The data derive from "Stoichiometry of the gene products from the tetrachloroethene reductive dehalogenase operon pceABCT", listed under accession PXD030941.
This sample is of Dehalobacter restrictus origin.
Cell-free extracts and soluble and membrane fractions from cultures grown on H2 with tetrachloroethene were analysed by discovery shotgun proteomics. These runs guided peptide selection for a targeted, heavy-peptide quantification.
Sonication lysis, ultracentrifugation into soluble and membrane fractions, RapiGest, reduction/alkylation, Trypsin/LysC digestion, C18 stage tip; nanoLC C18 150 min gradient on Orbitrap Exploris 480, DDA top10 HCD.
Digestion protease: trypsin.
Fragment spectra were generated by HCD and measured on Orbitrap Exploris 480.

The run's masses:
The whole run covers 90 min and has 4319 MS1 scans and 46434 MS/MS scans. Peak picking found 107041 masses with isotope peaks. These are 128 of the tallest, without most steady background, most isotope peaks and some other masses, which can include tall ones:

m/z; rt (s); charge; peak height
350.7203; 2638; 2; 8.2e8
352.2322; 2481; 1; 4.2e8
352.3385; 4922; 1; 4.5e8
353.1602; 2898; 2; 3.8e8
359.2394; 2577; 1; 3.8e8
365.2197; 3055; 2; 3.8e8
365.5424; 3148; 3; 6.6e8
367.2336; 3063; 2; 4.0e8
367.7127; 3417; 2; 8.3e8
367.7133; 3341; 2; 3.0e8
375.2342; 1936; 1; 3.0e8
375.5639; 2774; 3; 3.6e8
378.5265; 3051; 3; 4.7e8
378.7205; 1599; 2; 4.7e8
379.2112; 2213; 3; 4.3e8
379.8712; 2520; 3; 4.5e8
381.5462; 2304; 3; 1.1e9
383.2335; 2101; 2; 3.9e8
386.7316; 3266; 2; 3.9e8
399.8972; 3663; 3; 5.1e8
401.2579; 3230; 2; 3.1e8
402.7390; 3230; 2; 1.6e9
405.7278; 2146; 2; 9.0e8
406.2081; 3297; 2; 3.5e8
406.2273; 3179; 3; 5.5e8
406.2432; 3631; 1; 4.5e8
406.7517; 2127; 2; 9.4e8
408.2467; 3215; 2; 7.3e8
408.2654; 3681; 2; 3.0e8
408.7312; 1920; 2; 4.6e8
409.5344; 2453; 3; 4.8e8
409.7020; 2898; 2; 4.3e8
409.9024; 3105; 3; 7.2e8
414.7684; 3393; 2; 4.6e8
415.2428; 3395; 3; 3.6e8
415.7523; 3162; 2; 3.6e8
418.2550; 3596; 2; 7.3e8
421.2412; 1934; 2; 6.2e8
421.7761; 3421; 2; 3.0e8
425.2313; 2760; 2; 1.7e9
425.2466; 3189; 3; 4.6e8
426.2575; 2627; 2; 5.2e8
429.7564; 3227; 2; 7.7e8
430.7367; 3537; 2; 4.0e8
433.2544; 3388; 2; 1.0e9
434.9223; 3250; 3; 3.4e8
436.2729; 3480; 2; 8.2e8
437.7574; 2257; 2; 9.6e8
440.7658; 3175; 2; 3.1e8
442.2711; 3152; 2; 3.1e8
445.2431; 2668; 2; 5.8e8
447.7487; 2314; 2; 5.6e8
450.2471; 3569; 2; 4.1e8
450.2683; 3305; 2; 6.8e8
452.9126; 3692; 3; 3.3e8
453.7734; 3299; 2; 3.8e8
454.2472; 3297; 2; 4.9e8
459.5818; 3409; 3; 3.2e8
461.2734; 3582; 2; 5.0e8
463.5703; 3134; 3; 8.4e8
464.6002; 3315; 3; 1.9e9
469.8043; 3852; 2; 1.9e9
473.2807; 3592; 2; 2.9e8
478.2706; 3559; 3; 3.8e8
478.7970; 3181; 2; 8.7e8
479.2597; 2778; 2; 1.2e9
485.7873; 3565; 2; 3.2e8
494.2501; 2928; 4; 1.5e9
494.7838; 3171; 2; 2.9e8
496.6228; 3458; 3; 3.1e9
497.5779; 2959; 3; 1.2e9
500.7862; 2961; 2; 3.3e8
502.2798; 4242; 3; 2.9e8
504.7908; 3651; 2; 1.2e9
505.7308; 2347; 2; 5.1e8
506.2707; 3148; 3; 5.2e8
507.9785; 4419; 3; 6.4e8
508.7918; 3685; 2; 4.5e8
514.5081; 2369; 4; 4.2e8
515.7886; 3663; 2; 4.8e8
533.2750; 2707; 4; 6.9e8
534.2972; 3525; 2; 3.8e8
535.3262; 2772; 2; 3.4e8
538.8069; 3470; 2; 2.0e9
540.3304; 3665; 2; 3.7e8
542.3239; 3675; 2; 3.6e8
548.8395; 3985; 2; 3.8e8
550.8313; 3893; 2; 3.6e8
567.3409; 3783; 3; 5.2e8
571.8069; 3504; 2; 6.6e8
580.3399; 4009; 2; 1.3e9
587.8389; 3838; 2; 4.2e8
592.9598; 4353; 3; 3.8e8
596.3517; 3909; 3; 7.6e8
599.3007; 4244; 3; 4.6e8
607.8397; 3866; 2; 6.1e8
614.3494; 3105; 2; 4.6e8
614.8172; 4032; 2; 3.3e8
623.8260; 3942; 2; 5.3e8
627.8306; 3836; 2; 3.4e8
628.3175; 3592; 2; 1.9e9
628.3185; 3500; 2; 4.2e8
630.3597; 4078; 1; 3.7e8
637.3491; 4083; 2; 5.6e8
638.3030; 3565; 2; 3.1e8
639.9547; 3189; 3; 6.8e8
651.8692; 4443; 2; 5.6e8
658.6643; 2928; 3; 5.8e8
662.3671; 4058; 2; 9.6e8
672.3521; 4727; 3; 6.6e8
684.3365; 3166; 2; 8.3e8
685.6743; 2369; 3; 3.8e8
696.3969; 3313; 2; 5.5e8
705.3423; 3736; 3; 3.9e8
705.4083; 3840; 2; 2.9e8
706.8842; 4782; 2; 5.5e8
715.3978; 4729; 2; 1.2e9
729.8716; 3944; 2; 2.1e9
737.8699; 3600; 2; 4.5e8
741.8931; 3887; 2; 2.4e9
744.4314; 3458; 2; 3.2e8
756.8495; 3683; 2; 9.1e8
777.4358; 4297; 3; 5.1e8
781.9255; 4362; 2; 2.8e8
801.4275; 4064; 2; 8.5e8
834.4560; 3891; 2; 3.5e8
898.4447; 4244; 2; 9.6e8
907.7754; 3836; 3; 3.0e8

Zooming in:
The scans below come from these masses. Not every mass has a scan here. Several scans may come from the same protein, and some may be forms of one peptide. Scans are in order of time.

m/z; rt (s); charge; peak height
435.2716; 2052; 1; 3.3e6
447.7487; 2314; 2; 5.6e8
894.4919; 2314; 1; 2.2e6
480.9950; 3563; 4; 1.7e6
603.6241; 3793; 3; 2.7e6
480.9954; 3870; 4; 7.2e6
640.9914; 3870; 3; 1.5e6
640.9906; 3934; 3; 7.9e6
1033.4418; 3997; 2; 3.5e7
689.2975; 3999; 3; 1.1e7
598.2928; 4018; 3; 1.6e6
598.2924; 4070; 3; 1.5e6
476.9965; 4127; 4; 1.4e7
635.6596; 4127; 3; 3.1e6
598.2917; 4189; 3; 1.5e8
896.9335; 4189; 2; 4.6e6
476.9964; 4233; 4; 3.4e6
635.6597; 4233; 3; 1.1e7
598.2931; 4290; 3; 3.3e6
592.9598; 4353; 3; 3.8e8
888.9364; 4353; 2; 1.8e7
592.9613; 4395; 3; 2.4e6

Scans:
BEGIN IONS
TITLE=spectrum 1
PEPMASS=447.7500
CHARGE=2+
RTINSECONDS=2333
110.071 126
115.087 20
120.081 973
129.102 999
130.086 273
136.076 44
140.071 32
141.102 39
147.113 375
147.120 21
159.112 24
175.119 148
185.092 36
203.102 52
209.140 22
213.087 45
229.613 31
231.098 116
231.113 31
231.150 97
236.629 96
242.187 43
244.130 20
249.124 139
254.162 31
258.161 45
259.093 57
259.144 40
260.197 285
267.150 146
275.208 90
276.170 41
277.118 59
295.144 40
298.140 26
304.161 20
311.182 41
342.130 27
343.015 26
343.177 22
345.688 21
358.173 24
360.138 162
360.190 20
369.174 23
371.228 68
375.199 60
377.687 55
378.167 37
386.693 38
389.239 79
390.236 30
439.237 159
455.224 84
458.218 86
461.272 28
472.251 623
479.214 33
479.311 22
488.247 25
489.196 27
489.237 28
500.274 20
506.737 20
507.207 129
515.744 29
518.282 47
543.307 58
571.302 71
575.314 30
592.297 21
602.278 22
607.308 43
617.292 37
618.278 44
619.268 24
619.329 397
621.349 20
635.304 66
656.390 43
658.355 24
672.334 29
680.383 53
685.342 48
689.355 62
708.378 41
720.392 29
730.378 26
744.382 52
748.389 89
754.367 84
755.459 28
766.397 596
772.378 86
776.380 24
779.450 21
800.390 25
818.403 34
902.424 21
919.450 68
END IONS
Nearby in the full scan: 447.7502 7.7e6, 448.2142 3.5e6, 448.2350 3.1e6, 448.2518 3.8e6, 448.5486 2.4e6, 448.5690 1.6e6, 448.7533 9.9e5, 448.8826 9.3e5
Peptide matches: {"KFTEELK": "confident, 99%"}
Source protein: Trigger factor (GQ588_12240, A0A857DK92)
Assigned peaks:
y(1) +K 147.11
y(2) +L 260.20
y(3) +E 389.24
y(4) +E 518.28
y(5) +T 619.33
y(6) +F 766.40
b(2) +KF 276.17
b(5) +TEE 635.30
b(6) +L 748.39
y(1)-H2O 129.10
y(1)-NH3 130.09
y(2)-H2O 242.19
y(3)-H2O 371.23
y(4)-H2O 500.27
b(2)-H2O 258.16
b(2)-NH3 259.14
b(3)-NH3 360.19
b(4)-H2O 488.25
b(4)-NH3 489.24
b(5)-H2O 617.29
b(5)-NH3 618.28
b(6)-H2O 730.38
a(5) 607.31
a(6) 720.39
p-NH3(2+) 439.24
internal TE-CO 203.10
internal TE-H2O 213.09
internal TE 231.10
internal FT-H2O 231.11
internal FT 249.12
internal EE 259.09
internal TEE-H2O 342.13
internal TEE 360.14
internal FTE 378.17
internal FTEE 507.21
immonium F 120.08
Further peaks fit a co-eluting peptide: RPGM[+15.9949]INSVPAER [z=3] - y(1) 175.12, b(2) 254.16, y(2) 304.16, b(3) 311.18, y(3) 375.20, b(4) 458.22, y(4) 472.25, b(5) 571.30, y(6) 658.36, b(6) 685.34, b(7) 772.38

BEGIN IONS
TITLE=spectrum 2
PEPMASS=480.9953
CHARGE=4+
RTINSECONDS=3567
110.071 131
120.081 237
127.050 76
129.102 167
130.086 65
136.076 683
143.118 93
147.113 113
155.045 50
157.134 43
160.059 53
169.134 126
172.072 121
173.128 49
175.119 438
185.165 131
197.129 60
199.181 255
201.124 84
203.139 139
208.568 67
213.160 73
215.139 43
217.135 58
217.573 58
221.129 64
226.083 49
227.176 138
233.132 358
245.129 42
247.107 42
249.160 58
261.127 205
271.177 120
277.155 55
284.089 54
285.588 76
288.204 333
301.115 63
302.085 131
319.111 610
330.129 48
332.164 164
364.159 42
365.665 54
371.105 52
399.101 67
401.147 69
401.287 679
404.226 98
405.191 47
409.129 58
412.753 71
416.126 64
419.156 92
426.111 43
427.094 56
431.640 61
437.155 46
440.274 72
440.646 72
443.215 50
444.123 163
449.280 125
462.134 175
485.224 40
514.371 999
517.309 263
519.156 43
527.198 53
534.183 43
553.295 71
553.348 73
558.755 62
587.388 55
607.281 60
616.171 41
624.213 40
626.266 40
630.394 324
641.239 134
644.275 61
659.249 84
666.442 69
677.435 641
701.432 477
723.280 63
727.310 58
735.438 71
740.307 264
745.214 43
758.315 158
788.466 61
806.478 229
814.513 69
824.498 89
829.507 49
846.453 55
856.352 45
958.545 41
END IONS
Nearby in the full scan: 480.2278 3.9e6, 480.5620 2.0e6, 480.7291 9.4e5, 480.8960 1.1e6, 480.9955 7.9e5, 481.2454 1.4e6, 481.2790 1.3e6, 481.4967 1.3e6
Peptide matches: {"IVDDMELM[+15.9949]EYLIHRK": "probable, 85%", "other": "unlikely, 15%"}
Source protein: Trigger factor (GQ588_12240, A0A857DK92)
Assigned peaks:
y(1) +K 147.11
y(3) +HR 440.27
y(5) +LI 666.44
y(6) +Y 829.51
y(7) +E 958.55
y(8)(2+) +M[+15.9949] 553.30
b(2) +IV 213.16
b(4) +DD 443.22
y(1)-H2O 129.10
y(1)-NH3 130.09
a(2) 185.17
immonium H 110.07
immonium Y 136.08

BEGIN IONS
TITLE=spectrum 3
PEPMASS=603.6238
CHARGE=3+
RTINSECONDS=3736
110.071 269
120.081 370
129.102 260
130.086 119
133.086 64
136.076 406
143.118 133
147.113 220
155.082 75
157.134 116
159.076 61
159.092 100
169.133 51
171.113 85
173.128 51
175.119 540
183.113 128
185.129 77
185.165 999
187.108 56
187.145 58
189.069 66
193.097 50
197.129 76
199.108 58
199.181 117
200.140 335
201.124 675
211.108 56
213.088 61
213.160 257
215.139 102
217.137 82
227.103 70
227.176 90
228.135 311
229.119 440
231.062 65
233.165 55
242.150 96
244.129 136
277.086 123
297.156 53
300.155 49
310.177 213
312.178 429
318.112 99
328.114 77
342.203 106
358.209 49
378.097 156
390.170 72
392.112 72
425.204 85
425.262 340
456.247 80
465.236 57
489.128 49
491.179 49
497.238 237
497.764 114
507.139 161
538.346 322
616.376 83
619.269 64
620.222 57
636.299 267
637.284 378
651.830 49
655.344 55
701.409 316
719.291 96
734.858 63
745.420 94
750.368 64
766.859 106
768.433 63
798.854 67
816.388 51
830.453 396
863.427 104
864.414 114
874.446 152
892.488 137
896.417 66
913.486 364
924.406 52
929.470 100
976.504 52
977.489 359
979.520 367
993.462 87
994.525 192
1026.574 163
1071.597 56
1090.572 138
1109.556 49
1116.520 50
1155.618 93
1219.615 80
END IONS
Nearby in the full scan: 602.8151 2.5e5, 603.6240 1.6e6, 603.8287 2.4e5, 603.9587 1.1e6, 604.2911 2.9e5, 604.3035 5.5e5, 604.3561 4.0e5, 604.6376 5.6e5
Peptide matches: {"IVDDM[+15.9949]ELM[+15.9949]EYLIHR": "confident, 99%"}
Source protein: Trigger factor (GQ588_12240, A0A857DK92)
Assigned peaks:
y(1) +R 175.12
y(2) +H 312.18
y(3) +I 425.26
y(4) +L 538.35
y(5) +Y 701.41
y(6) +E 830.45
y(7) +M[+15.9949] 977.49
y(8) +L 1090.57
y(9) +E 1219.62
y(12)(2+) +DDM[+15.9949] 798.85
b(2) +IV 213.16
b(6) 719.29
y(7)-CH4SO 913.49
y(8)-CH4SO 1026.57
y(9)-CH4SO 1155.62
y(12)-CH4SO(2+) 766.86
b(3)-H2O 310.18
b(4)-H2O 425.20
a(2) 185.17
internal DDM[+15.9949] 378.10
internal M[+15.9949]EL 390.17
internal DM[+15.9949]E 392.11
internal DDM[+15.9949]E 507.14
immonium H 110.07
immonium Y 136.08
Further peaks fit a co-eluting peptide: DLLNIPDNYK [z=2] - y(1) 147.11, b(2) 229.12, b(3) 342.20, b(4) 456.25, y(5) 636.30, y(7) 863.43, y(8) 976.50

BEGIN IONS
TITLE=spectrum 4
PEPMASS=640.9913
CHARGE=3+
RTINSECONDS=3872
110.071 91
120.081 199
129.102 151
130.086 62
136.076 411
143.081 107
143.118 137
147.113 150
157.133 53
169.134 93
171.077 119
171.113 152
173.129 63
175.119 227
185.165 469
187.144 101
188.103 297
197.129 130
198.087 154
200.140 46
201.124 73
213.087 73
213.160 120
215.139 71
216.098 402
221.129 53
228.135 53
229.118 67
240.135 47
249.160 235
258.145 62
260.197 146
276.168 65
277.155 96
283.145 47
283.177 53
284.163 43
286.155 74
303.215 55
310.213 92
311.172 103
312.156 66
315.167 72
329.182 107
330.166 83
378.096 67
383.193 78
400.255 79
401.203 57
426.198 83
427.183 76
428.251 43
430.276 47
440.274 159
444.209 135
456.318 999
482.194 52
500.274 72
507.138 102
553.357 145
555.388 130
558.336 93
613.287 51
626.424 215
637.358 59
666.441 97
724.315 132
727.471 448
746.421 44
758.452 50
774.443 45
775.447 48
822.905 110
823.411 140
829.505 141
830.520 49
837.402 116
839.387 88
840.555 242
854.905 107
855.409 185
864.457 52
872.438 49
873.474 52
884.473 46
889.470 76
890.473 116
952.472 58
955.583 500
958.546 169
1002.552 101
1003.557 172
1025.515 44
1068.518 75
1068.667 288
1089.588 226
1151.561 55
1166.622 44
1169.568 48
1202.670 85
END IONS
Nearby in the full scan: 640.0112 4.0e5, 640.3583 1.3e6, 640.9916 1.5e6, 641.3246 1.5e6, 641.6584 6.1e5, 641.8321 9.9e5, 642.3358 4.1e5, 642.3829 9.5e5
The same neutral mass as scan 2, in a different charge state, but 5 min later. A modification may sit on another residue here, which would move the fragments between the two sites. The peaks in common include scan 2's b(2), y(1), y(3), y(5), y(6) and y(7).
Peptide matches: {"IVDDM[+15.9949]ELMEYLIHRK": "confident, 98%"}
Source protein: Trigger factor (GQ588_12240, A0A857DK92)
Assigned peaks:
y(1) +K 147.11
y(2) +R 303.22
y(3) +H 440.27
y(4) +I 553.36
y(5) +L 666.44
y(6) +Y 829.51
y(7) +E 958.55
y(8) +M 1089.59
y(9) +L 1202.67
y(13)(2+) 854.91
b(2) +IV 213.16
y(1)-H2O 129.10
y(1)-NH3 130.09
y(13)-CH4SO(2+) 822.91
a(2) 185.17
immonium H 110.07
immonium Y 136.08
y(13)-CH4SO(2+) M+1 823.41
y(13)(2+) M+1 855.41
Further peaks fit a co-eluting peptide: SASVHELDLPDSLQAIAR [z=3] - y(1) 175.12, y(4) 430.28, y(5) 558.34, y(7) 758.45, b(8) 839.39, y(8) 873.47, b(9) 952.47

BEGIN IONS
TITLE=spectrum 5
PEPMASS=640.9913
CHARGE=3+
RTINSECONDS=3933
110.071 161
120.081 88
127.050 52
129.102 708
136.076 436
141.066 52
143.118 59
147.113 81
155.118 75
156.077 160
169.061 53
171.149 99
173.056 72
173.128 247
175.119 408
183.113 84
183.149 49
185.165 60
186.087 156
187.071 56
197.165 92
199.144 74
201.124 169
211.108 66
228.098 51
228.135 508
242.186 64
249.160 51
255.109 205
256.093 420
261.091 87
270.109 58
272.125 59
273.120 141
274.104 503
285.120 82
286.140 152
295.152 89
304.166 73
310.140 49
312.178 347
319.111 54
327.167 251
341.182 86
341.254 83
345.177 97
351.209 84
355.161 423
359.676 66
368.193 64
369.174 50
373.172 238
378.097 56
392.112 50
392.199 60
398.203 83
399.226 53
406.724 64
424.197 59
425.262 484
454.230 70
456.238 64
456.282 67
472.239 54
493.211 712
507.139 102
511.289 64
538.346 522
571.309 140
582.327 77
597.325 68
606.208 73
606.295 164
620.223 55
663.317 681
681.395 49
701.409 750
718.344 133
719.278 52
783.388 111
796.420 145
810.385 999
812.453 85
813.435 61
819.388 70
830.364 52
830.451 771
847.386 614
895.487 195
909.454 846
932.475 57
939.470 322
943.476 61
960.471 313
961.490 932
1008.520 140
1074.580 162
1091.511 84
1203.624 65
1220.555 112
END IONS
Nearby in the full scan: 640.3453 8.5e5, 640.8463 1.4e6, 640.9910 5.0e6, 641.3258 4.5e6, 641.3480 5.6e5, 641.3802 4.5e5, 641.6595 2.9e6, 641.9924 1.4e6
Compared with scan 3, this peptide measures about 112.10 Da heavier. Shared peaks include that scan's y(1), y(2), y(3), y(4), y(5) and y(6).
Peptide matches: {"KIVDDM[+15.9949]ELMEYLIHR": "confident, 99%"}
Source protein: Trigger factor (GQ588_12240, A0A857DK92)
Assigned peaks:
y(1) +R 175.12
y(2) +H 312.18
y(3) +I 425.26
y(4) +L 538.35
y(5) +Y 701.41
y(5)(2+) 351.21
y(6) +E 830.45
y(7) +M 961.49
y(8) +L 1074.58
y(9) +E 1203.62
b(2) +KI 242.19
b(3) +V 341.25
b(4) +D 456.28
b(5) +D 571.31
b(6) +M[+15.9949] 718.34
b(6)(2+) 359.68
b(7) +E 847.39
b(7)(2+) 424.20
b(8) +L 960.47
b(9) +M 1091.51
b(10) +E 1220.56
y(2)-NH3 295.15
y(6)-H2O(2+) 406.72
y(7)-H2O 943.48
b(7)-CH4SO 783.39
b(7)-NH3 830.36
a(7) 819.39
a(8) 932.48
internal DDM[+15.9949] 378.10
internal DM[+15.9949]E 392.11
internal DDM[+15.9949]E 507.14
immonium H 110.07
immonium Y 136.08

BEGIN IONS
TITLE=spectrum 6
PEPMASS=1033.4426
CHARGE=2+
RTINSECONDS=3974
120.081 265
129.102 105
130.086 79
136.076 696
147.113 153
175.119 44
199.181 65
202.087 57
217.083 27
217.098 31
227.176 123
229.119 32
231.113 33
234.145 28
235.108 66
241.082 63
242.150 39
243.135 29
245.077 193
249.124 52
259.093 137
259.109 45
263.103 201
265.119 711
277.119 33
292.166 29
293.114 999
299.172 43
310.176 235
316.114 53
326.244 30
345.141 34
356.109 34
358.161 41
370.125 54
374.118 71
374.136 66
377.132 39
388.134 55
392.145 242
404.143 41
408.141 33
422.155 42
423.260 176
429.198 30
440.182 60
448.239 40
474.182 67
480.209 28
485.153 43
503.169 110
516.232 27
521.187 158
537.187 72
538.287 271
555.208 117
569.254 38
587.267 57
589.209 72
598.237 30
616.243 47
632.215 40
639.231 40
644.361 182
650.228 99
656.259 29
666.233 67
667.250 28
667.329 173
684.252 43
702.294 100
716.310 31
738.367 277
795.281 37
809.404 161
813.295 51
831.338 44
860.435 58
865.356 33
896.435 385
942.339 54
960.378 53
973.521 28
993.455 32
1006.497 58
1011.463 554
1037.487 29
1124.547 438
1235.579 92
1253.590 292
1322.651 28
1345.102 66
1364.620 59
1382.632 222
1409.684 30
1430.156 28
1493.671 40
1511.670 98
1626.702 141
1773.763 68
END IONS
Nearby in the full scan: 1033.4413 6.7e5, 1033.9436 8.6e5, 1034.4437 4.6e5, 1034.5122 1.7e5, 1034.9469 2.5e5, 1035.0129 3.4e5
Peptide matches: {"YEFDEEELDSAAEDLYK": "confident, 99%"}
Source protein: Trigger factor (GQ588_12240, A0A857DK92)
Assigned peaks:
y(1) +K 147.11
y(2) +Y 310.18
y(3) +L 423.26
y(4) +D 538.29
y(5) +E 667.33
y(6) +A 738.37
y(7) +A 809.40
y(8) +S 896.44
y(9) +D 1011.46
y(10) +L 1124.55
y(11) +E 1253.59
y(12) +E 1382.63
y(13) +E 1511.67
y(14) +D 1626.70
y(15) +F 1773.76
b(2) +YE 293.11
b(3) +F 440.18
b(4) +D 555.21
b(5) +E 684.25
b(6) +E 813.30
b(7) +E 942.34
y(1)-H2O 129.10
y(1)-NH3 130.09
y(2)-H2O 292.17
y(9)-H2O 993.46
y(11)-H2O 1235.58
y(12)-H2O 1364.62
y(13)-H2O 1493.67
b(6)-H2O 795.28
a(2) 265.12
a(5) 656.26
internal DE-CO 217.08
internal LD 229.12
internal FD-CO 235.11
internal EE-H2O 241.08
internal EL 243.14
internal DE 245.08
internal EF-CO 249.12
internal EE 259.09
internal EF-H2O 259.11
internal FD 263.10
internal EF 277.12
internal AED 316.11
internal DSAA 345.14
internal DEE-H2O 356.11
internal ELD 358.16
internal EEE-H2O 370.13
internal DEE 374.12
internal EFD-H2O 374.14
internal EEE 388.13
internal EFD 392.15
internal AEDL 429.20
internal EFDE 521.19
immonium F 120.08
immonium Y 136.08

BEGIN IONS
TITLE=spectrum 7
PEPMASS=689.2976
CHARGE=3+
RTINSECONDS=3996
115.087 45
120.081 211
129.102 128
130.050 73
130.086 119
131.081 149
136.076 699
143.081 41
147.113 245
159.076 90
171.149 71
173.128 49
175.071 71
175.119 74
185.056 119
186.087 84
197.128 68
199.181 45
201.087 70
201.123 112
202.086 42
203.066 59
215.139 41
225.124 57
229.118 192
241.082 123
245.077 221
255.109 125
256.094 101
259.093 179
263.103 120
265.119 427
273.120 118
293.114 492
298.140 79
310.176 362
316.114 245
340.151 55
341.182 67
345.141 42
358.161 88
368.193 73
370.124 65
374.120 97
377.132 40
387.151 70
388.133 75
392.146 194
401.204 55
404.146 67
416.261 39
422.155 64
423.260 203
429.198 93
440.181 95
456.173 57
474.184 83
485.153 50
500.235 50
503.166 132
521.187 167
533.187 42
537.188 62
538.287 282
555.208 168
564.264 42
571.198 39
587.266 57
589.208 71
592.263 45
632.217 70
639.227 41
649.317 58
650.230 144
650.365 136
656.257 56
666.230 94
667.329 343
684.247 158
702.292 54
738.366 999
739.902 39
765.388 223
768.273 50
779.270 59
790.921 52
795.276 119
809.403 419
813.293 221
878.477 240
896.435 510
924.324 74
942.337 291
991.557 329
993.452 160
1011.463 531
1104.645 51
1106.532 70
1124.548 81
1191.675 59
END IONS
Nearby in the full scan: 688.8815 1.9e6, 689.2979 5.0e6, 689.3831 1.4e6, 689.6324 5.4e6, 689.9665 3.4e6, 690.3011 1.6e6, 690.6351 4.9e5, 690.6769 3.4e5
The same neutral mass as scan 6, in a different charge state and at about the same time. Shared peaks include scan 6's y(3), y(4), y(5), y(6), y(7), y(8), y(9) and y(10).
Peptide matches: {"YEFDEEELDSAAEDLYK": "confident, 99%"}
Source protein: Trigger factor (GQ588_12240, A0A857DK92)
Assigned peaks:
y(1) +K 147.11
y(2) +Y 310.18
y(3) +L 423.26
y(4) +D 538.29
y(5) +E 667.33
y(6) +A 738.37
y(7) +A 809.40
y(8) +S 896.44
y(9) +D 1011.46
y(10) +L 1124.55
b(2) +YE 293.11
b(3) +F 440.18
b(4) +D 555.21
b(5) +E 684.25
b(6) +E 813.29
b(7) +E 942.34
y(1)-H2O 129.10
y(1)-NH3 130.09
y(5)-H2O 649.32
y(9)-H2O 993.45
y(10)-H2O 1106.53
b(6)-H2O 795.28
b(7)-H2O 924.32
a(2) 265.12
a(5) 656.26
internal AA-CO 115.09
internal SA-CO 131.08
internal AA 143.08
internal SA 159.08
internal DS-CO 175.07
internal DS-H2O 185.06
internal AE 201.09
internal LD-CO 201.12
internal DS 203.07
internal LD 229.12
internal EE-H2O 241.08
internal DE 245.08
internal EE 259.09
internal FD 263.10
internal AED 316.11
internal ELD-H2O 340.15
internal DSAA 345.14
internal ELD 358.16
internal EEE-H2O 370.12
internal DEE 374.12
internal AAED 387.15
internal EEE 388.13
internal EFD 392.15
internal AEDL 429.20
internal EFDE 521.19
immonium F 120.08
immonium Y 136.08
Further peaks fit a co-eluting peptide: ANSILLDAYGLAR [z=2] - y(1) 175.12, b(2) 186.09, b(3) 273.12, y(4) 416.26, y(6) 650.37, y(7) 765.39, y(8) 878.48, y(9) 991.56, y(10) 1104.65, y(11) 1191.68

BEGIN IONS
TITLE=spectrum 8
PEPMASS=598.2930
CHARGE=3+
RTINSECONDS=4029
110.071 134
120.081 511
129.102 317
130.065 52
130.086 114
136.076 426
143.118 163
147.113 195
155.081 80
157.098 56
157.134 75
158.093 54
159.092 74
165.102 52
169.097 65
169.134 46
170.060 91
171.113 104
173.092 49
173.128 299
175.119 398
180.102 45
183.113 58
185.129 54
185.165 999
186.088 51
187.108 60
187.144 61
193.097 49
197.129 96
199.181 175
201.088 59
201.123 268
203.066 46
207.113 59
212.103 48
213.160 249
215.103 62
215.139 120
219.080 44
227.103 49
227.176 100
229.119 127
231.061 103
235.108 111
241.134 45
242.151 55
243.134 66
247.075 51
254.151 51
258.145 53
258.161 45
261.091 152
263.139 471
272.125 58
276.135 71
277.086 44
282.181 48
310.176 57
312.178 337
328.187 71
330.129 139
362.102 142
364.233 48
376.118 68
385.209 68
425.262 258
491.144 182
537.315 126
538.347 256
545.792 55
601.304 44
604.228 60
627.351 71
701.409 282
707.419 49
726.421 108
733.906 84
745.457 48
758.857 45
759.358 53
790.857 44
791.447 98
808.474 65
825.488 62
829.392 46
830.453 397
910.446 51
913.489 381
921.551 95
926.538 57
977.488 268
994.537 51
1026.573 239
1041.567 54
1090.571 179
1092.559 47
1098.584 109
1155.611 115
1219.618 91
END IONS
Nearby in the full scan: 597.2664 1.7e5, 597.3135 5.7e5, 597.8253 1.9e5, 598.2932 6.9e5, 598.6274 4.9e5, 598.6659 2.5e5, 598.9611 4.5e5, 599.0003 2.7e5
Against scan 3, the neutral mass is about 15.99 Da lighter. The peaks in common include scan 3's y(2), y(3), y(4), y(5), y(6), y(7), y(8) and y(9). Shifted by that mass, divided by the ion's charge: scan 3's y(12)(2+) to 790.86.
Peptide matches: {"IVDDMELM[+15.9949]EYLIHR": "confident, 99%"}
Source protein: Trigger factor (GQ588_12240, A0A857DK92)
Assigned peaks:
y(1) +R 175.12
y(2) +H 312.18
y(3) +I 425.26
y(4) +L 538.35
y(5) +Y 701.41
y(6) +E 830.45
y(7) +M[+15.9949] 977.49
y(8) +L 1090.57
y(8)(2+) 545.79
y(9) +E 1219.62
y(12)(2+) +DDM 790.86
b(2) +IV 213.16
b(3) +D 328.19
y(1)-NH3 158.09
y(7)-CH4SO 913.49
y(8)-CH4SO 1026.57
y(9)-CH4SO 1155.61
y(9)-H2O(2+) 601.30
y(12)-CH4SO(2+) 758.86
b(3)-H2O 310.18
a(2) 185.17
internal VDD 330.13
internal DDM 362.10
internal LIH 364.23
internal DME 376.12
internal DDME 491.14
immonium H 110.07
immonium Y 136.08
y(12)-CH4SO(2+) M+1 759.36

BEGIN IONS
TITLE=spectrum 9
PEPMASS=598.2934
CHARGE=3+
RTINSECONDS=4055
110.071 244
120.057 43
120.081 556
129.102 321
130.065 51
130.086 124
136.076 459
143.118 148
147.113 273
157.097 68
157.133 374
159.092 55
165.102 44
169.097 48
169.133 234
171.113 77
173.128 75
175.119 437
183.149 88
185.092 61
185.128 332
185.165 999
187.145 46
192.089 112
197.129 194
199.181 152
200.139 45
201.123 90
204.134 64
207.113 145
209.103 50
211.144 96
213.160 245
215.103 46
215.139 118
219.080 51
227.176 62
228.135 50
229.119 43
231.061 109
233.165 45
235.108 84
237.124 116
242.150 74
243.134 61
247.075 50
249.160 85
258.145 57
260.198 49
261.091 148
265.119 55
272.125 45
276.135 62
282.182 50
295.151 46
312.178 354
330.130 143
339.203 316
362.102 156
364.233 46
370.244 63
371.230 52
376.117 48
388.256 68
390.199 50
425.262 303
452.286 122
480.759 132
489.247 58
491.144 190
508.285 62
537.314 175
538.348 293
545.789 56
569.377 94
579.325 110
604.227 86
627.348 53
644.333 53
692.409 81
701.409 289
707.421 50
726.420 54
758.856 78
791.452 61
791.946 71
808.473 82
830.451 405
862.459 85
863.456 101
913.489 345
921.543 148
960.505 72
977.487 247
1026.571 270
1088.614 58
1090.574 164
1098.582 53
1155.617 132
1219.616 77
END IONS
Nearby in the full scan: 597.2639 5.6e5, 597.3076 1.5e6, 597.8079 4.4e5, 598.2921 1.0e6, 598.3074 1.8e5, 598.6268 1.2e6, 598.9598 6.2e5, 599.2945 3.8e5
The same precursor as scan 8 and at about the same time. Recurring here: that scan's y(3), y(4), y(5), y(6), y(7), y(8), y(8)(2+) and y(9).
Peptide matches: {"IVDDMELM[+15.9949]EYLIHR": "confident, 99%"}
Source protein: Trigger factor (GQ588_12240, A0A857DK92)
Assigned peaks:
y(1) +R 175.12
y(2) +H 312.18
y(3) +I 425.26
y(4) +L 538.35
y(5) +Y 701.41
y(6) +E 830.45
y(7) +M[+15.9949] 977.49
y(7)(2+) 489.25
y(8) +L 1090.57
y(8)(2+) 545.79
y(9) +E 1219.62
b(2) +IV 213.16
y(2)-NH3 295.15
y(7)-CH4SO 913.49
y(8)-CH4SO 1026.57
y(9)-CH4SO 1155.62
a(2) 185.17
internal VDD 330.13
internal DDM 362.10
internal LIH 364.23
internal DME 376.12
internal DDME 491.14
immonium H 110.07
immonium Y 136.08

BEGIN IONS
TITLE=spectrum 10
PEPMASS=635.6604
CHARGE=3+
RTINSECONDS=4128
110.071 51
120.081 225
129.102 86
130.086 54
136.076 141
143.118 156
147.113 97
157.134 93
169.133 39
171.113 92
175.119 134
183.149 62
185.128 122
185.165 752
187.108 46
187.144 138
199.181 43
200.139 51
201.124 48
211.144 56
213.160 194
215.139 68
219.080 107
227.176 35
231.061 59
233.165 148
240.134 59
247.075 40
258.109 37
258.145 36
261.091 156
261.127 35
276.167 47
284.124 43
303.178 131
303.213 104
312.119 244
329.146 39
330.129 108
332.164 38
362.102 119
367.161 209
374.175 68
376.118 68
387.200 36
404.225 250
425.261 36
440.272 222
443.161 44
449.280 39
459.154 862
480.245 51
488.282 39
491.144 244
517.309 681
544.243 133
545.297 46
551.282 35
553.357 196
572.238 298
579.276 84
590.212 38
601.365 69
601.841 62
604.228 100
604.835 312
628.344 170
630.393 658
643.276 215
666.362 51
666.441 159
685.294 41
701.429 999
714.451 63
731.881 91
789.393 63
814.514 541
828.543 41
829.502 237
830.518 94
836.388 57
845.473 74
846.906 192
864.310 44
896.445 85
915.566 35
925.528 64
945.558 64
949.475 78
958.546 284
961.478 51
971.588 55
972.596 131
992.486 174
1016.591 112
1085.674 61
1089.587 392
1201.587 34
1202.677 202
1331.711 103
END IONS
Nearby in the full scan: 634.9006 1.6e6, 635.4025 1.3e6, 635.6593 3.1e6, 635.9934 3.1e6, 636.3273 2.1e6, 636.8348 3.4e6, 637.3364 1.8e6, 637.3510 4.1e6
Compared with scan 4, the neutral mass is about 15.99 Da lighter. Shared peaks include scan 4's y(2), y(3), y(4), y(5), y(6), y(7), y(8) and y(9). Shifted by that mass, divided by the ion's charge: that scan's y(13)(2+) to 846.91.
Peptide matches: {"IVDDMELMEYLIHRK": "confident, 99%"}
Source protein: Trigger factor (GQ588_12240, A0A857DK92)
Assigned peaks:
y(1) +K 147.11
y(2) +R 303.21
y(3) +H 440.27
y(4) +I 553.36
y(5) +L 666.44
y(6) +Y 829.50
y(7) +E 958.55
y(8) +M 1089.59
y(8)(2+) 545.30
y(9) +L 1202.68
y(9)(2+) 601.84
y(10) +E 1331.71
y(10)(2+) 666.36
y(11)(2+) +M 731.88
y(12)(2+) +D 789.39
y(13)(2+) +D 846.91
y(14)(2+) +V 896.45
b(2) +IV 213.16
y(1)-H2O 129.10
y(1)-NH3 130.09
a(2) 185.17
internal VDD 330.13
internal DDM 362.10
internal MEL 374.18
internal DME 376.12
internal DDME 491.14
immonium H 110.07
immonium Y 136.08

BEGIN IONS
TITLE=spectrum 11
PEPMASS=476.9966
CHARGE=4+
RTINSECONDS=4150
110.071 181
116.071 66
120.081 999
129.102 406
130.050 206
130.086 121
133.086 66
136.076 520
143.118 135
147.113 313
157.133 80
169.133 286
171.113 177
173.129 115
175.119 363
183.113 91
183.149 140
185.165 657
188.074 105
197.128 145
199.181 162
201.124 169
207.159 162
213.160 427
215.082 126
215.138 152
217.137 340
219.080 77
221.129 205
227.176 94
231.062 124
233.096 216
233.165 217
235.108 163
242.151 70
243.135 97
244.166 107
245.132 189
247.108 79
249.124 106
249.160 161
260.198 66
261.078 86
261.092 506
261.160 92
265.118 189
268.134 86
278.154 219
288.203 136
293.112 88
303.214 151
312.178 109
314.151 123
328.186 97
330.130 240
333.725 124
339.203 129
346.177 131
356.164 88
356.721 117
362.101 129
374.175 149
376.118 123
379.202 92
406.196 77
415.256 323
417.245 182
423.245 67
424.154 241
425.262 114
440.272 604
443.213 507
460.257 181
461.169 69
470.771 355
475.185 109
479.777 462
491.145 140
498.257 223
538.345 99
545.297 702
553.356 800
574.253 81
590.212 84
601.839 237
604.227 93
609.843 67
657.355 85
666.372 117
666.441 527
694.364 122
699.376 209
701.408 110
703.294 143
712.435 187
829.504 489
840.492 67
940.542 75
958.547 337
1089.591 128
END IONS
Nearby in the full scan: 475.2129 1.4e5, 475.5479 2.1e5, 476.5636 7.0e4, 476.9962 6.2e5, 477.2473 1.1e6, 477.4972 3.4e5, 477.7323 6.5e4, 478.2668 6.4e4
The same neutral mass as scan 10, at another charge and at about the same time. Recurring here: scan 10's y(3), y(4), y(5), y(6), y(7), y(8), y(8)(2+) and y(9)(2+).
Peptide matches: {"IVDDMELMEYLIHRK": "confident, 99%"}
Source protein: Trigger factor (GQ588_12240, A0A857DK92)
Assigned peaks:
y(1) +K 147.11
y(2) +R 303.21
y(3) +H 440.27
y(4) +I 553.36
y(5) +L 666.44
y(5)(2+) 333.73
y(6) +Y 829.50
y(6)(2+) 415.26
y(7) +E 958.55
y(7)(2+) 479.78
y(8) +M 1089.59
y(8)(2+) 545.30
y(9)(2+) +L 601.84
b(2) +IV 213.16
b(3) +D 328.19
b(4) +D 443.21
b(5) +M 574.25
b(6) +E 703.29
y(1)-H2O 129.10
y(1)-NH3 130.09
y(3)-NH3 423.25
y(7)-H2O 940.54
y(7)-H2O(2+) 470.77
y(10)-H2O(2+) 657.36
a(2) 185.17
internal LI-CO 199.18
internal EL-CO 215.14
internal LM-CO 217.14
internal LI 227.18
internal DD 231.06
internal ME-CO 233.10
internal EL 243.14
internal LM 245.13
internal ME 261.09
internal EY-CO 265.12
internal EY 293.11
internal VDD 330.13
internal MEL-H2O 356.16
internal DDM 362.10
internal MEL 374.18
internal DME 376.12
internal EYL 406.20
internal MEY 424.15
internal VDDM 461.17
internal DDME 491.15
immonium H 110.07
immonium Y 136.08

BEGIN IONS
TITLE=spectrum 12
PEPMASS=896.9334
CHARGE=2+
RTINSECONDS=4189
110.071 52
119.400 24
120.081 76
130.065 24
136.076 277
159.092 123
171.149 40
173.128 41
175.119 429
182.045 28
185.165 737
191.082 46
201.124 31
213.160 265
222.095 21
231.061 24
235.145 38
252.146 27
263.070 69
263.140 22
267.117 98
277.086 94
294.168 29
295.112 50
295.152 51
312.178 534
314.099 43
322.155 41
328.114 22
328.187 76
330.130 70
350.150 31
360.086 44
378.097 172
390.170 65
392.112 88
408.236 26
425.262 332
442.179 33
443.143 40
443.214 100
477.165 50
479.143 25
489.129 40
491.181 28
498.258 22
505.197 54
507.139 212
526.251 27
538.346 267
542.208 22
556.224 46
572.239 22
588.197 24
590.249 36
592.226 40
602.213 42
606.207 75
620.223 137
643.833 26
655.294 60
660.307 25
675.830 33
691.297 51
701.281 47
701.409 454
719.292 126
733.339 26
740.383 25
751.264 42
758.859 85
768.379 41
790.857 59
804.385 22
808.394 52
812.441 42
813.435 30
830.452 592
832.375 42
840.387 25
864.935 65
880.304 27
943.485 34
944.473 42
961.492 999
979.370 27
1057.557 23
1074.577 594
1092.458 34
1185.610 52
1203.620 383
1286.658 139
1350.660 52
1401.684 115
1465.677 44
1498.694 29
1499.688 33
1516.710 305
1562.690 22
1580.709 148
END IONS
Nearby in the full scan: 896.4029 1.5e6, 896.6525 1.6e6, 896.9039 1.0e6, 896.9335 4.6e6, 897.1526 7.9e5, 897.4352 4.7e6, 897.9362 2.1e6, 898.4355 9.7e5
Same neutral mass as scan 8, at another charge, but 3 min later. A modification may sit on another residue here, which would move the fragments between the two sites. Recurring here: that scan's b(3), y(1), y(2), y(3), y(4), y(5), y(6) and y(12)(2+).
Peptide matches: {"IVDDM[+15.9949]ELMEYLIHR": "confident, 99%"}
Source protein: Trigger factor (GQ588_12240, A0A857DK92)
Assigned peaks:
y(1) +R 175.12
y(2) +H 312.18
y(3) +I 425.26
y(4) +L 538.35
y(5) +Y 701.41
y(6) +E 830.45
y(7) +M 961.49
y(8) +L 1074.58
y(9) +E 1203.62
y(10) +M[+15.9949] 1350.66
y(10)(2+) 675.83
y(11) +D 1465.68
y(11)(2+) 733.34
y(12) +D 1580.71
y(12)(2+) 790.86
y(13)(2+) +V 840.39
b(2) +IV 213.16
b(3) +D 328.19
b(4) +D 443.21
b(5) +M[+15.9949] 590.25
b(6) +E 719.29
b(7) +L 832.38
b(9) +ME 1092.46
y(2)-H2O 294.17
y(2)-NH3 295.15
y(3)-NH3 408.24
y(6)-H2O 812.44
y(7)-H2O 943.49
y(7)-NH3 944.47
y(8)-NH3 1057.56
y(9)-H2O 1185.61
y(10)-CH4SO 1286.66
y(10)-CH4SO(2+) 643.83
y(11)-CH4SO 1401.68
y(12)-CH4SO 1516.71
y(12)-H2O 1562.69
y(12)-CH4SO(2+) 758.86
y(13)-CH4SO(2+) 808.39
b(5)-CH4SO 526.25
b(5)-H2O 572.24
b(6)-CH4SO 655.29
b(6)-H2O 701.28
b(7)-CH4SO 768.38
a(2) 185.17
a(6) 691.30
a(7) 804.39
p-CH4SO(2+) 864.94
internal DD 231.06
internal DM[+15.9949] 263.07
internal M[+15.9949]E 277.09
internal VDD 330.13
internal DDM[+15.9949] 378.10
internal M[+15.9949]EL 390.17
internal DM[+15.9949]E 392.11
internal VDDM[+15.9949] 477.17
internal DM[+15.9949]EL 505.20
internal DDM[+15.9949]E 507.14
immonium H 110.07
immonium Y 136.08

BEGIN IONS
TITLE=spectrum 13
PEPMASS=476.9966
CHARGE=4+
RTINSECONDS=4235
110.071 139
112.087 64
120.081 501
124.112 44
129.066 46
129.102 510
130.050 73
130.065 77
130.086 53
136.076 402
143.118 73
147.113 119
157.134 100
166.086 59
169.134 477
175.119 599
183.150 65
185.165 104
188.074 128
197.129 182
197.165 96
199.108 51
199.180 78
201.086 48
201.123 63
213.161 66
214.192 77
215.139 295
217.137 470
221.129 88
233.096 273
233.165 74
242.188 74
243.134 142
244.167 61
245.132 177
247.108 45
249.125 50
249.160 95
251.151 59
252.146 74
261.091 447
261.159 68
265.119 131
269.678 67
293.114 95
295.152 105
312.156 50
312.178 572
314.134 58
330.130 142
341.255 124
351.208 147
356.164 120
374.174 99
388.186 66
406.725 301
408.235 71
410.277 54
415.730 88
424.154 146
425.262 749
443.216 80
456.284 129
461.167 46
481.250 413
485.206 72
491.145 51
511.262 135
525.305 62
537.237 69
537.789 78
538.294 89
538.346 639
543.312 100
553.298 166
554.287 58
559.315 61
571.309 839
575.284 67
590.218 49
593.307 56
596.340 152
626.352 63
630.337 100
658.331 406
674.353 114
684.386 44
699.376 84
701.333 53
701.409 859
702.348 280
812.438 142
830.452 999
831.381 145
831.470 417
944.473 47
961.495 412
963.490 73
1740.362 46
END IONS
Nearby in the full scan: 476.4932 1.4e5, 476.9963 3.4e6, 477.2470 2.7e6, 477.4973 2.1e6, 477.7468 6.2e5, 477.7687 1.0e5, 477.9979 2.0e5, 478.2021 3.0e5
Compared with scan 5, this peptide measures about 15.99 Da lighter. The peaks in common include that scan's y(1), y(2), y(3), y(4), y(5), y(5)(2+), y(6) and y(7). Shifted by that mass: that scan's b(6) to 702.35, b(8) to 944.47.
Peptide matches: {"KIVDDMELMEYLIHR": "confident, 99%"}
Source protein: Trigger factor (GQ588_12240, A0A857DK92)
Assigned peaks:
y(1) +R 175.12
y(2) +H 312.18
y(3) +I 425.26
y(4) +L 538.35
y(4)(2+) 269.68
y(5) +Y 701.41
y(5)(2+) 351.21
y(6) +E 830.45
y(6)(2+) 415.73
y(7) +M 961.50
y(7)(2+) 481.25
y(8)(2+) +L 537.79
b(2) +KI 242.19
b(3) +V 341.26
b(4) +D 456.28
b(5) +D 571.31
b(6) +M 702.35
b(8) +EL 944.47
y(2)-NH3 295.15
y(3)-NH3 408.24
y(5)-NH3 684.39
y(6)-H2O 812.44
y(6)-H2O(2+) 406.73
y(9)-H2O(2+) 593.31
b(5)-H2O 553.30
b(5)-NH3 554.29
a(2) 214.19
a(5) 543.31
a(6) 674.35
internal IV-CO 185.17
internal IV 213.16
internal EL-CO 215.14
internal LM-CO 217.14
internal ME-CO 233.10
internal EL 243.13
internal LM 245.13
internal IH 251.15
internal ME 261.09
internal EY-CO 265.12
internal EY 293.11
internal VDD 330.13
internal MEL-H2O 356.16
internal MEL 374.17
internal MEY 424.15
internal IVDD 443.22
internal VDDM 461.17
internal DDME 491.15
internal LMEY 537.24
immonium H 110.07
immonium R-NH3 112.09
immonium Y 136.08
y(8)(2+) M+1 538.29

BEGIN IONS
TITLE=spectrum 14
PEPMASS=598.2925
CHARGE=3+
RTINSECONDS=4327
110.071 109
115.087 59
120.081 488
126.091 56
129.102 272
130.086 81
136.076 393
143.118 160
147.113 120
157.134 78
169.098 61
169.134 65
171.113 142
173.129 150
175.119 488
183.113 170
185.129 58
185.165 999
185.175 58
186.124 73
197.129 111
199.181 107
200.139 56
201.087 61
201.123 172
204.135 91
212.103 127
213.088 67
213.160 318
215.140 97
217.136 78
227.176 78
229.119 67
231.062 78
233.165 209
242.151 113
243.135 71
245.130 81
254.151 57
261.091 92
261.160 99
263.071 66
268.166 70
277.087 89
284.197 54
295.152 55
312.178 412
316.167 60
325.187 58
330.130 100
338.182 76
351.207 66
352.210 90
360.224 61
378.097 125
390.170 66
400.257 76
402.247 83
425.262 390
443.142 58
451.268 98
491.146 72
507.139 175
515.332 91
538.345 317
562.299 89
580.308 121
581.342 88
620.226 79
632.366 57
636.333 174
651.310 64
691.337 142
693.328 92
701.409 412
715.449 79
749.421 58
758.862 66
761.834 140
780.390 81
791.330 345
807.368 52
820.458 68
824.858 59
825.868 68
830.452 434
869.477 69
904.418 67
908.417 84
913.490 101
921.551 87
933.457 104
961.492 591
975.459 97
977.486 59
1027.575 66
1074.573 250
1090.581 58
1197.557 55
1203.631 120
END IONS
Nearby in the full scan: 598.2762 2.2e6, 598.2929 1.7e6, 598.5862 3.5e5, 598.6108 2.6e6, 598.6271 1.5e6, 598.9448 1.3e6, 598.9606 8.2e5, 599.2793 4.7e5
Same precursor as scan 8, but 5 min later. A modification may sit on another residue here, which would move the fragments between the two sites. Shared peaks include that scan's b(2), y(1), y(2), y(3), y(4), y(5) and y(6).
Peptide matches: {"IVDDM[+15.9949]ELMEYLIHR": "confident, 99%"}
Source protein: Trigger factor (GQ588_12240, A0A857DK92)
Assigned peaks:
y(1) +R 175.12
y(2) +H 312.18
y(3) +I 425.26
y(4) +L 538.35
y(5) +Y 701.41
y(5)(2+) 351.21
y(6) +E 830.45
y(7) +M 961.49
y(8) +L 1074.57
b(2) +IV 213.16
y(2)-NH3 295.15
y(4)-NH3(2+) 261.16
a(2) 185.17
internal VDD 330.13
internal DDM[+15.9949] 378.10
internal M[+15.9949]EL 390.17
internal DDM[+15.9949]E 507.14
immonium H 110.07
immonium Y 136.08

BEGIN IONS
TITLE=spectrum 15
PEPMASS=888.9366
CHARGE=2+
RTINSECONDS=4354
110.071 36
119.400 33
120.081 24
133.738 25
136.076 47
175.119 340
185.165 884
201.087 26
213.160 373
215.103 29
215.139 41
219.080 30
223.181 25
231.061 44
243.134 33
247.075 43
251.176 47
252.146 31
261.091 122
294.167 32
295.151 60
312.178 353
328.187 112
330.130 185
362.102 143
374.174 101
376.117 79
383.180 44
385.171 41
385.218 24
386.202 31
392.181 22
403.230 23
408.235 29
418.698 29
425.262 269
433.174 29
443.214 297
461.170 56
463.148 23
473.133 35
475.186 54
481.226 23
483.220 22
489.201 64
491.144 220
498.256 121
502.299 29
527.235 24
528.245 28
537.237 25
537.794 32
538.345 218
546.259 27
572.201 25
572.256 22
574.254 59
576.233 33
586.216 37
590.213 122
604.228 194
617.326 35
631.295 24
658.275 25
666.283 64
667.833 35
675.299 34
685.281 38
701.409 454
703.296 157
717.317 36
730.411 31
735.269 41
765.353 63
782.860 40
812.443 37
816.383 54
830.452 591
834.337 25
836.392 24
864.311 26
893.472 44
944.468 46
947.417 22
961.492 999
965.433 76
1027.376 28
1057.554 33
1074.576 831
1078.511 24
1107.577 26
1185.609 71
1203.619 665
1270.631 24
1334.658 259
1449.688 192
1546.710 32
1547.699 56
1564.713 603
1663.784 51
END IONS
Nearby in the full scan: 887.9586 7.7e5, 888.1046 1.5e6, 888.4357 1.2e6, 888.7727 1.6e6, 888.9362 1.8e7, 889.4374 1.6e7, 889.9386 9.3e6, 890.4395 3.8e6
Against scan 12, the neutral mass is about 15.99 Da lighter. Shared peaks include that scan's y(2), y(3), y(4), y(5), y(6), y(7), y(8) and y(9). Shifted by that mass, divided by the ion's charge: that scan's b(5) to 574.25, b(6) to 703.30, b(7) to 816.38, y(10) to 1334.66, y(10)(2+) to 667.83.
Peptide matches: {"IVDDMELMEYLIHR": "confident, 99%"}
Source protein: Trigger factor (GQ588_12240, A0A857DK92)
Assigned peaks:
y(1) +R 175.12
y(2) +H 312.18
y(3) +I 425.26
y(4) +L 538.35
y(5) +Y 701.41
y(6) +E 830.45
y(7) +M 961.49
y(8) +L 1074.58
y(8)(2+) 537.79
y(9) +E 1203.62
y(10) +M 1334.66
y(10)(2+) 667.83
y(11) +D 1449.69
y(12) +D 1564.71
y(12)(2+) 782.86
y(13) +V 1663.78
b(2) +IV 213.16
b(3) +D 328.19
b(4) +D 443.21
b(5) +M 574.25
b(6) +E 703.30
b(7) +L 816.38
b(8) +M 947.42
y(2)-H2O 294.17
y(2)-NH3 295.15
y(3)-NH3 408.24
y(6)-H2O 812.44
y(7)-NH3 944.47
y(8)-NH3 1057.55
y(9)-H2O 1185.61
y(12)-H2O 1546.71
y(12)-NH3 1547.70
b(6)-H2O 685.28
a(2) 185.17
a(5) 546.26
a(6) 675.30
internal VD 215.10
internal EL-CO 215.14
internal DM-CO 219.08
internal DD 231.06
internal EL 243.13
internal DM 247.08
internal ME 261.09
internal VDD 330.13
internal DDM 362.10
internal MEL 374.17
internal DME 376.12
internal VDDM 461.17
internal DMEL 489.20
internal DDME 491.14
internal LMEY 537.24
immonium H 110.07
immonium Y 136.08

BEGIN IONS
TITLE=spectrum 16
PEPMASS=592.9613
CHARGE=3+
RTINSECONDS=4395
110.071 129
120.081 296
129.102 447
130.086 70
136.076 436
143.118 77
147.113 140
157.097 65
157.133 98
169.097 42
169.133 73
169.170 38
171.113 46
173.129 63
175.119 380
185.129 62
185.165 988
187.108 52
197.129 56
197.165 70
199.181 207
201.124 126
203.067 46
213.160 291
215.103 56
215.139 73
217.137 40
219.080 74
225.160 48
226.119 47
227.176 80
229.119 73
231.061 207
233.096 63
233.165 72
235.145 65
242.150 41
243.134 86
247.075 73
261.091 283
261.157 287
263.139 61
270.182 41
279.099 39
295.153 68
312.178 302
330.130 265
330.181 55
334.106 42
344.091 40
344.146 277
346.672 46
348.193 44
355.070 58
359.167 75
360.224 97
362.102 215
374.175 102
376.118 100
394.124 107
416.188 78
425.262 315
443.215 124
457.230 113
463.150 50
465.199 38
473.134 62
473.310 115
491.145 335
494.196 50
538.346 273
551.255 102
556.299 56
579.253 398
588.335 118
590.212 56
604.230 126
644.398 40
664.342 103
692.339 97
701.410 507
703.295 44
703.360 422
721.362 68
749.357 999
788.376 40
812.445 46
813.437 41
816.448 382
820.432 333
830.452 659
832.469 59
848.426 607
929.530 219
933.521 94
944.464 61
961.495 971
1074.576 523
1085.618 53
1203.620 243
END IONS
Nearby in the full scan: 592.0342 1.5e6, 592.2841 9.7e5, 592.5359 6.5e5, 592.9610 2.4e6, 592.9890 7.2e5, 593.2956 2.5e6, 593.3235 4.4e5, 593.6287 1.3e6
Same neutral mass as scan 15, in a different charge state. Shared peaks include scan 15's y(2), y(3), y(4), y(5), y(6), y(7), y(8) and y(9).
Peptide matches: {"IVDDMELMEYLIHR": "confident, 99%"}
Source protein: Trigger factor (GQ588_12240, A0A857DK92)
Assigned peaks:
y(1) +R 175.12
y(2) +H 312.18
y(3) +I 425.26
y(4) +L 538.35
y(5) +Y 701.41
y(6) +E 830.45
y(7) +M 961.50
y(8) +L 1074.58
y(9) +E 1203.62
b(2) +IV 213.16
b(4) +DD 443.22
b(6) +ME 703.30
y(2)-NH3 295.15
y(6)-H2O 812.45
y(7)-NH3 944.46
a(2) 185.17
internal VDD 330.13
internal DDM 362.10
internal MEL 374.18
internal DME 376.12
internal DDME 491.15
immonium H 110.07
immonium Y 136.08
Further peaks fit a co-eluting peptide: RSDGYLGVLIDDLVNK [z=3] - y(1) 147.11, y(2) 261.16, b(3) 359.17, y(3) 360.22, b(4) 416.19, y(4) 473.31, b(5) 579.25, y(5) 588.34, b(6) 692.34, y(6) 703.36, b(7) 749.36, y(7) 816.45, b(8) 848.43, y(8) 929.53, y(10) 1085.62

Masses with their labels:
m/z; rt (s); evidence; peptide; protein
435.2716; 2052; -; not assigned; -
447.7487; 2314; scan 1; KFTEELK; Trigger factor (A0A857DK92)
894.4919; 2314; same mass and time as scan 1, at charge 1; KFTEELK; Trigger factor (A0A857DK92)
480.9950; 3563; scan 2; IVDDMELM[+15.9949]EYLIHRK; Trigger factor (A0A857DK92)
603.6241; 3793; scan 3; IVDDM[+15.9949]ELM[+15.9949]EYLIHR; Trigger factor (A0A857DK92)
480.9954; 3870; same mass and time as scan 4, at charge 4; IVDDM[+15.9949]ELMEYLIHRK; Trigger factor (A0A857DK92)
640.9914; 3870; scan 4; IVDDM[+15.9949]ELMEYLIHRK; Trigger factor (A0A857DK92)
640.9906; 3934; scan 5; KIVDDM[+15.9949]ELMEYLIHR; Trigger factor (A0A857DK92)
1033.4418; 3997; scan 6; YEFDEEELDSAAEDLYK; Trigger factor (A0A857DK92)
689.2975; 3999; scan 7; YEFDEEELDSAAEDLYK; Trigger factor (A0A857DK92)
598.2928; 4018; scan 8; IVDDMELM[+15.9949]EYLIHR; Trigger factor (A0A857DK92)
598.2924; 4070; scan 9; IVDDMELM[+15.9949]EYLIHR; Trigger factor (A0A857DK92)
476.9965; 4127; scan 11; IVDDMELMEYLIHRK; Trigger factor (A0A857DK92)
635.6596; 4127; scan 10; IVDDMELMEYLIHRK; Trigger factor (A0A857DK92)
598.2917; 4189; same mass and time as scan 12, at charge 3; IVDDM[+15.9949]ELMEYLIHR; Trigger factor (A0A857DK92)
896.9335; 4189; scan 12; IVDDM[+15.9949]ELMEYLIHR; Trigger factor (A0A857DK92)
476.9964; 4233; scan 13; KIVDDMELMEYLIHR; Trigger factor (A0A857DK92)
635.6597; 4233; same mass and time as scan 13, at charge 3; KIVDDMELMEYLIHR; Trigger factor (A0A857DK92)
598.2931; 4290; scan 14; IVDDM[+15.9949]ELMEYLIHR; Trigger factor (A0A857DK92)
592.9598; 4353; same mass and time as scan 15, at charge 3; IVDDMELMEYLIHR; Trigger factor (A0A857DK92)
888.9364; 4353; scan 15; IVDDMELMEYLIHR; Trigger factor (A0A857DK92)
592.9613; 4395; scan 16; IVDDMELMEYLIHR; Trigger factor (A0A857DK92)

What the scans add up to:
- Scans 1, 2, 3, 4, 5, 6, 7, 8, 9, 10, 11, 12, 13, 14, 15 and 16: 5 peptides of Trigger factor (GQ588_12240, A0A857DK92). These scans cover residues 192-230 of its 316 residues.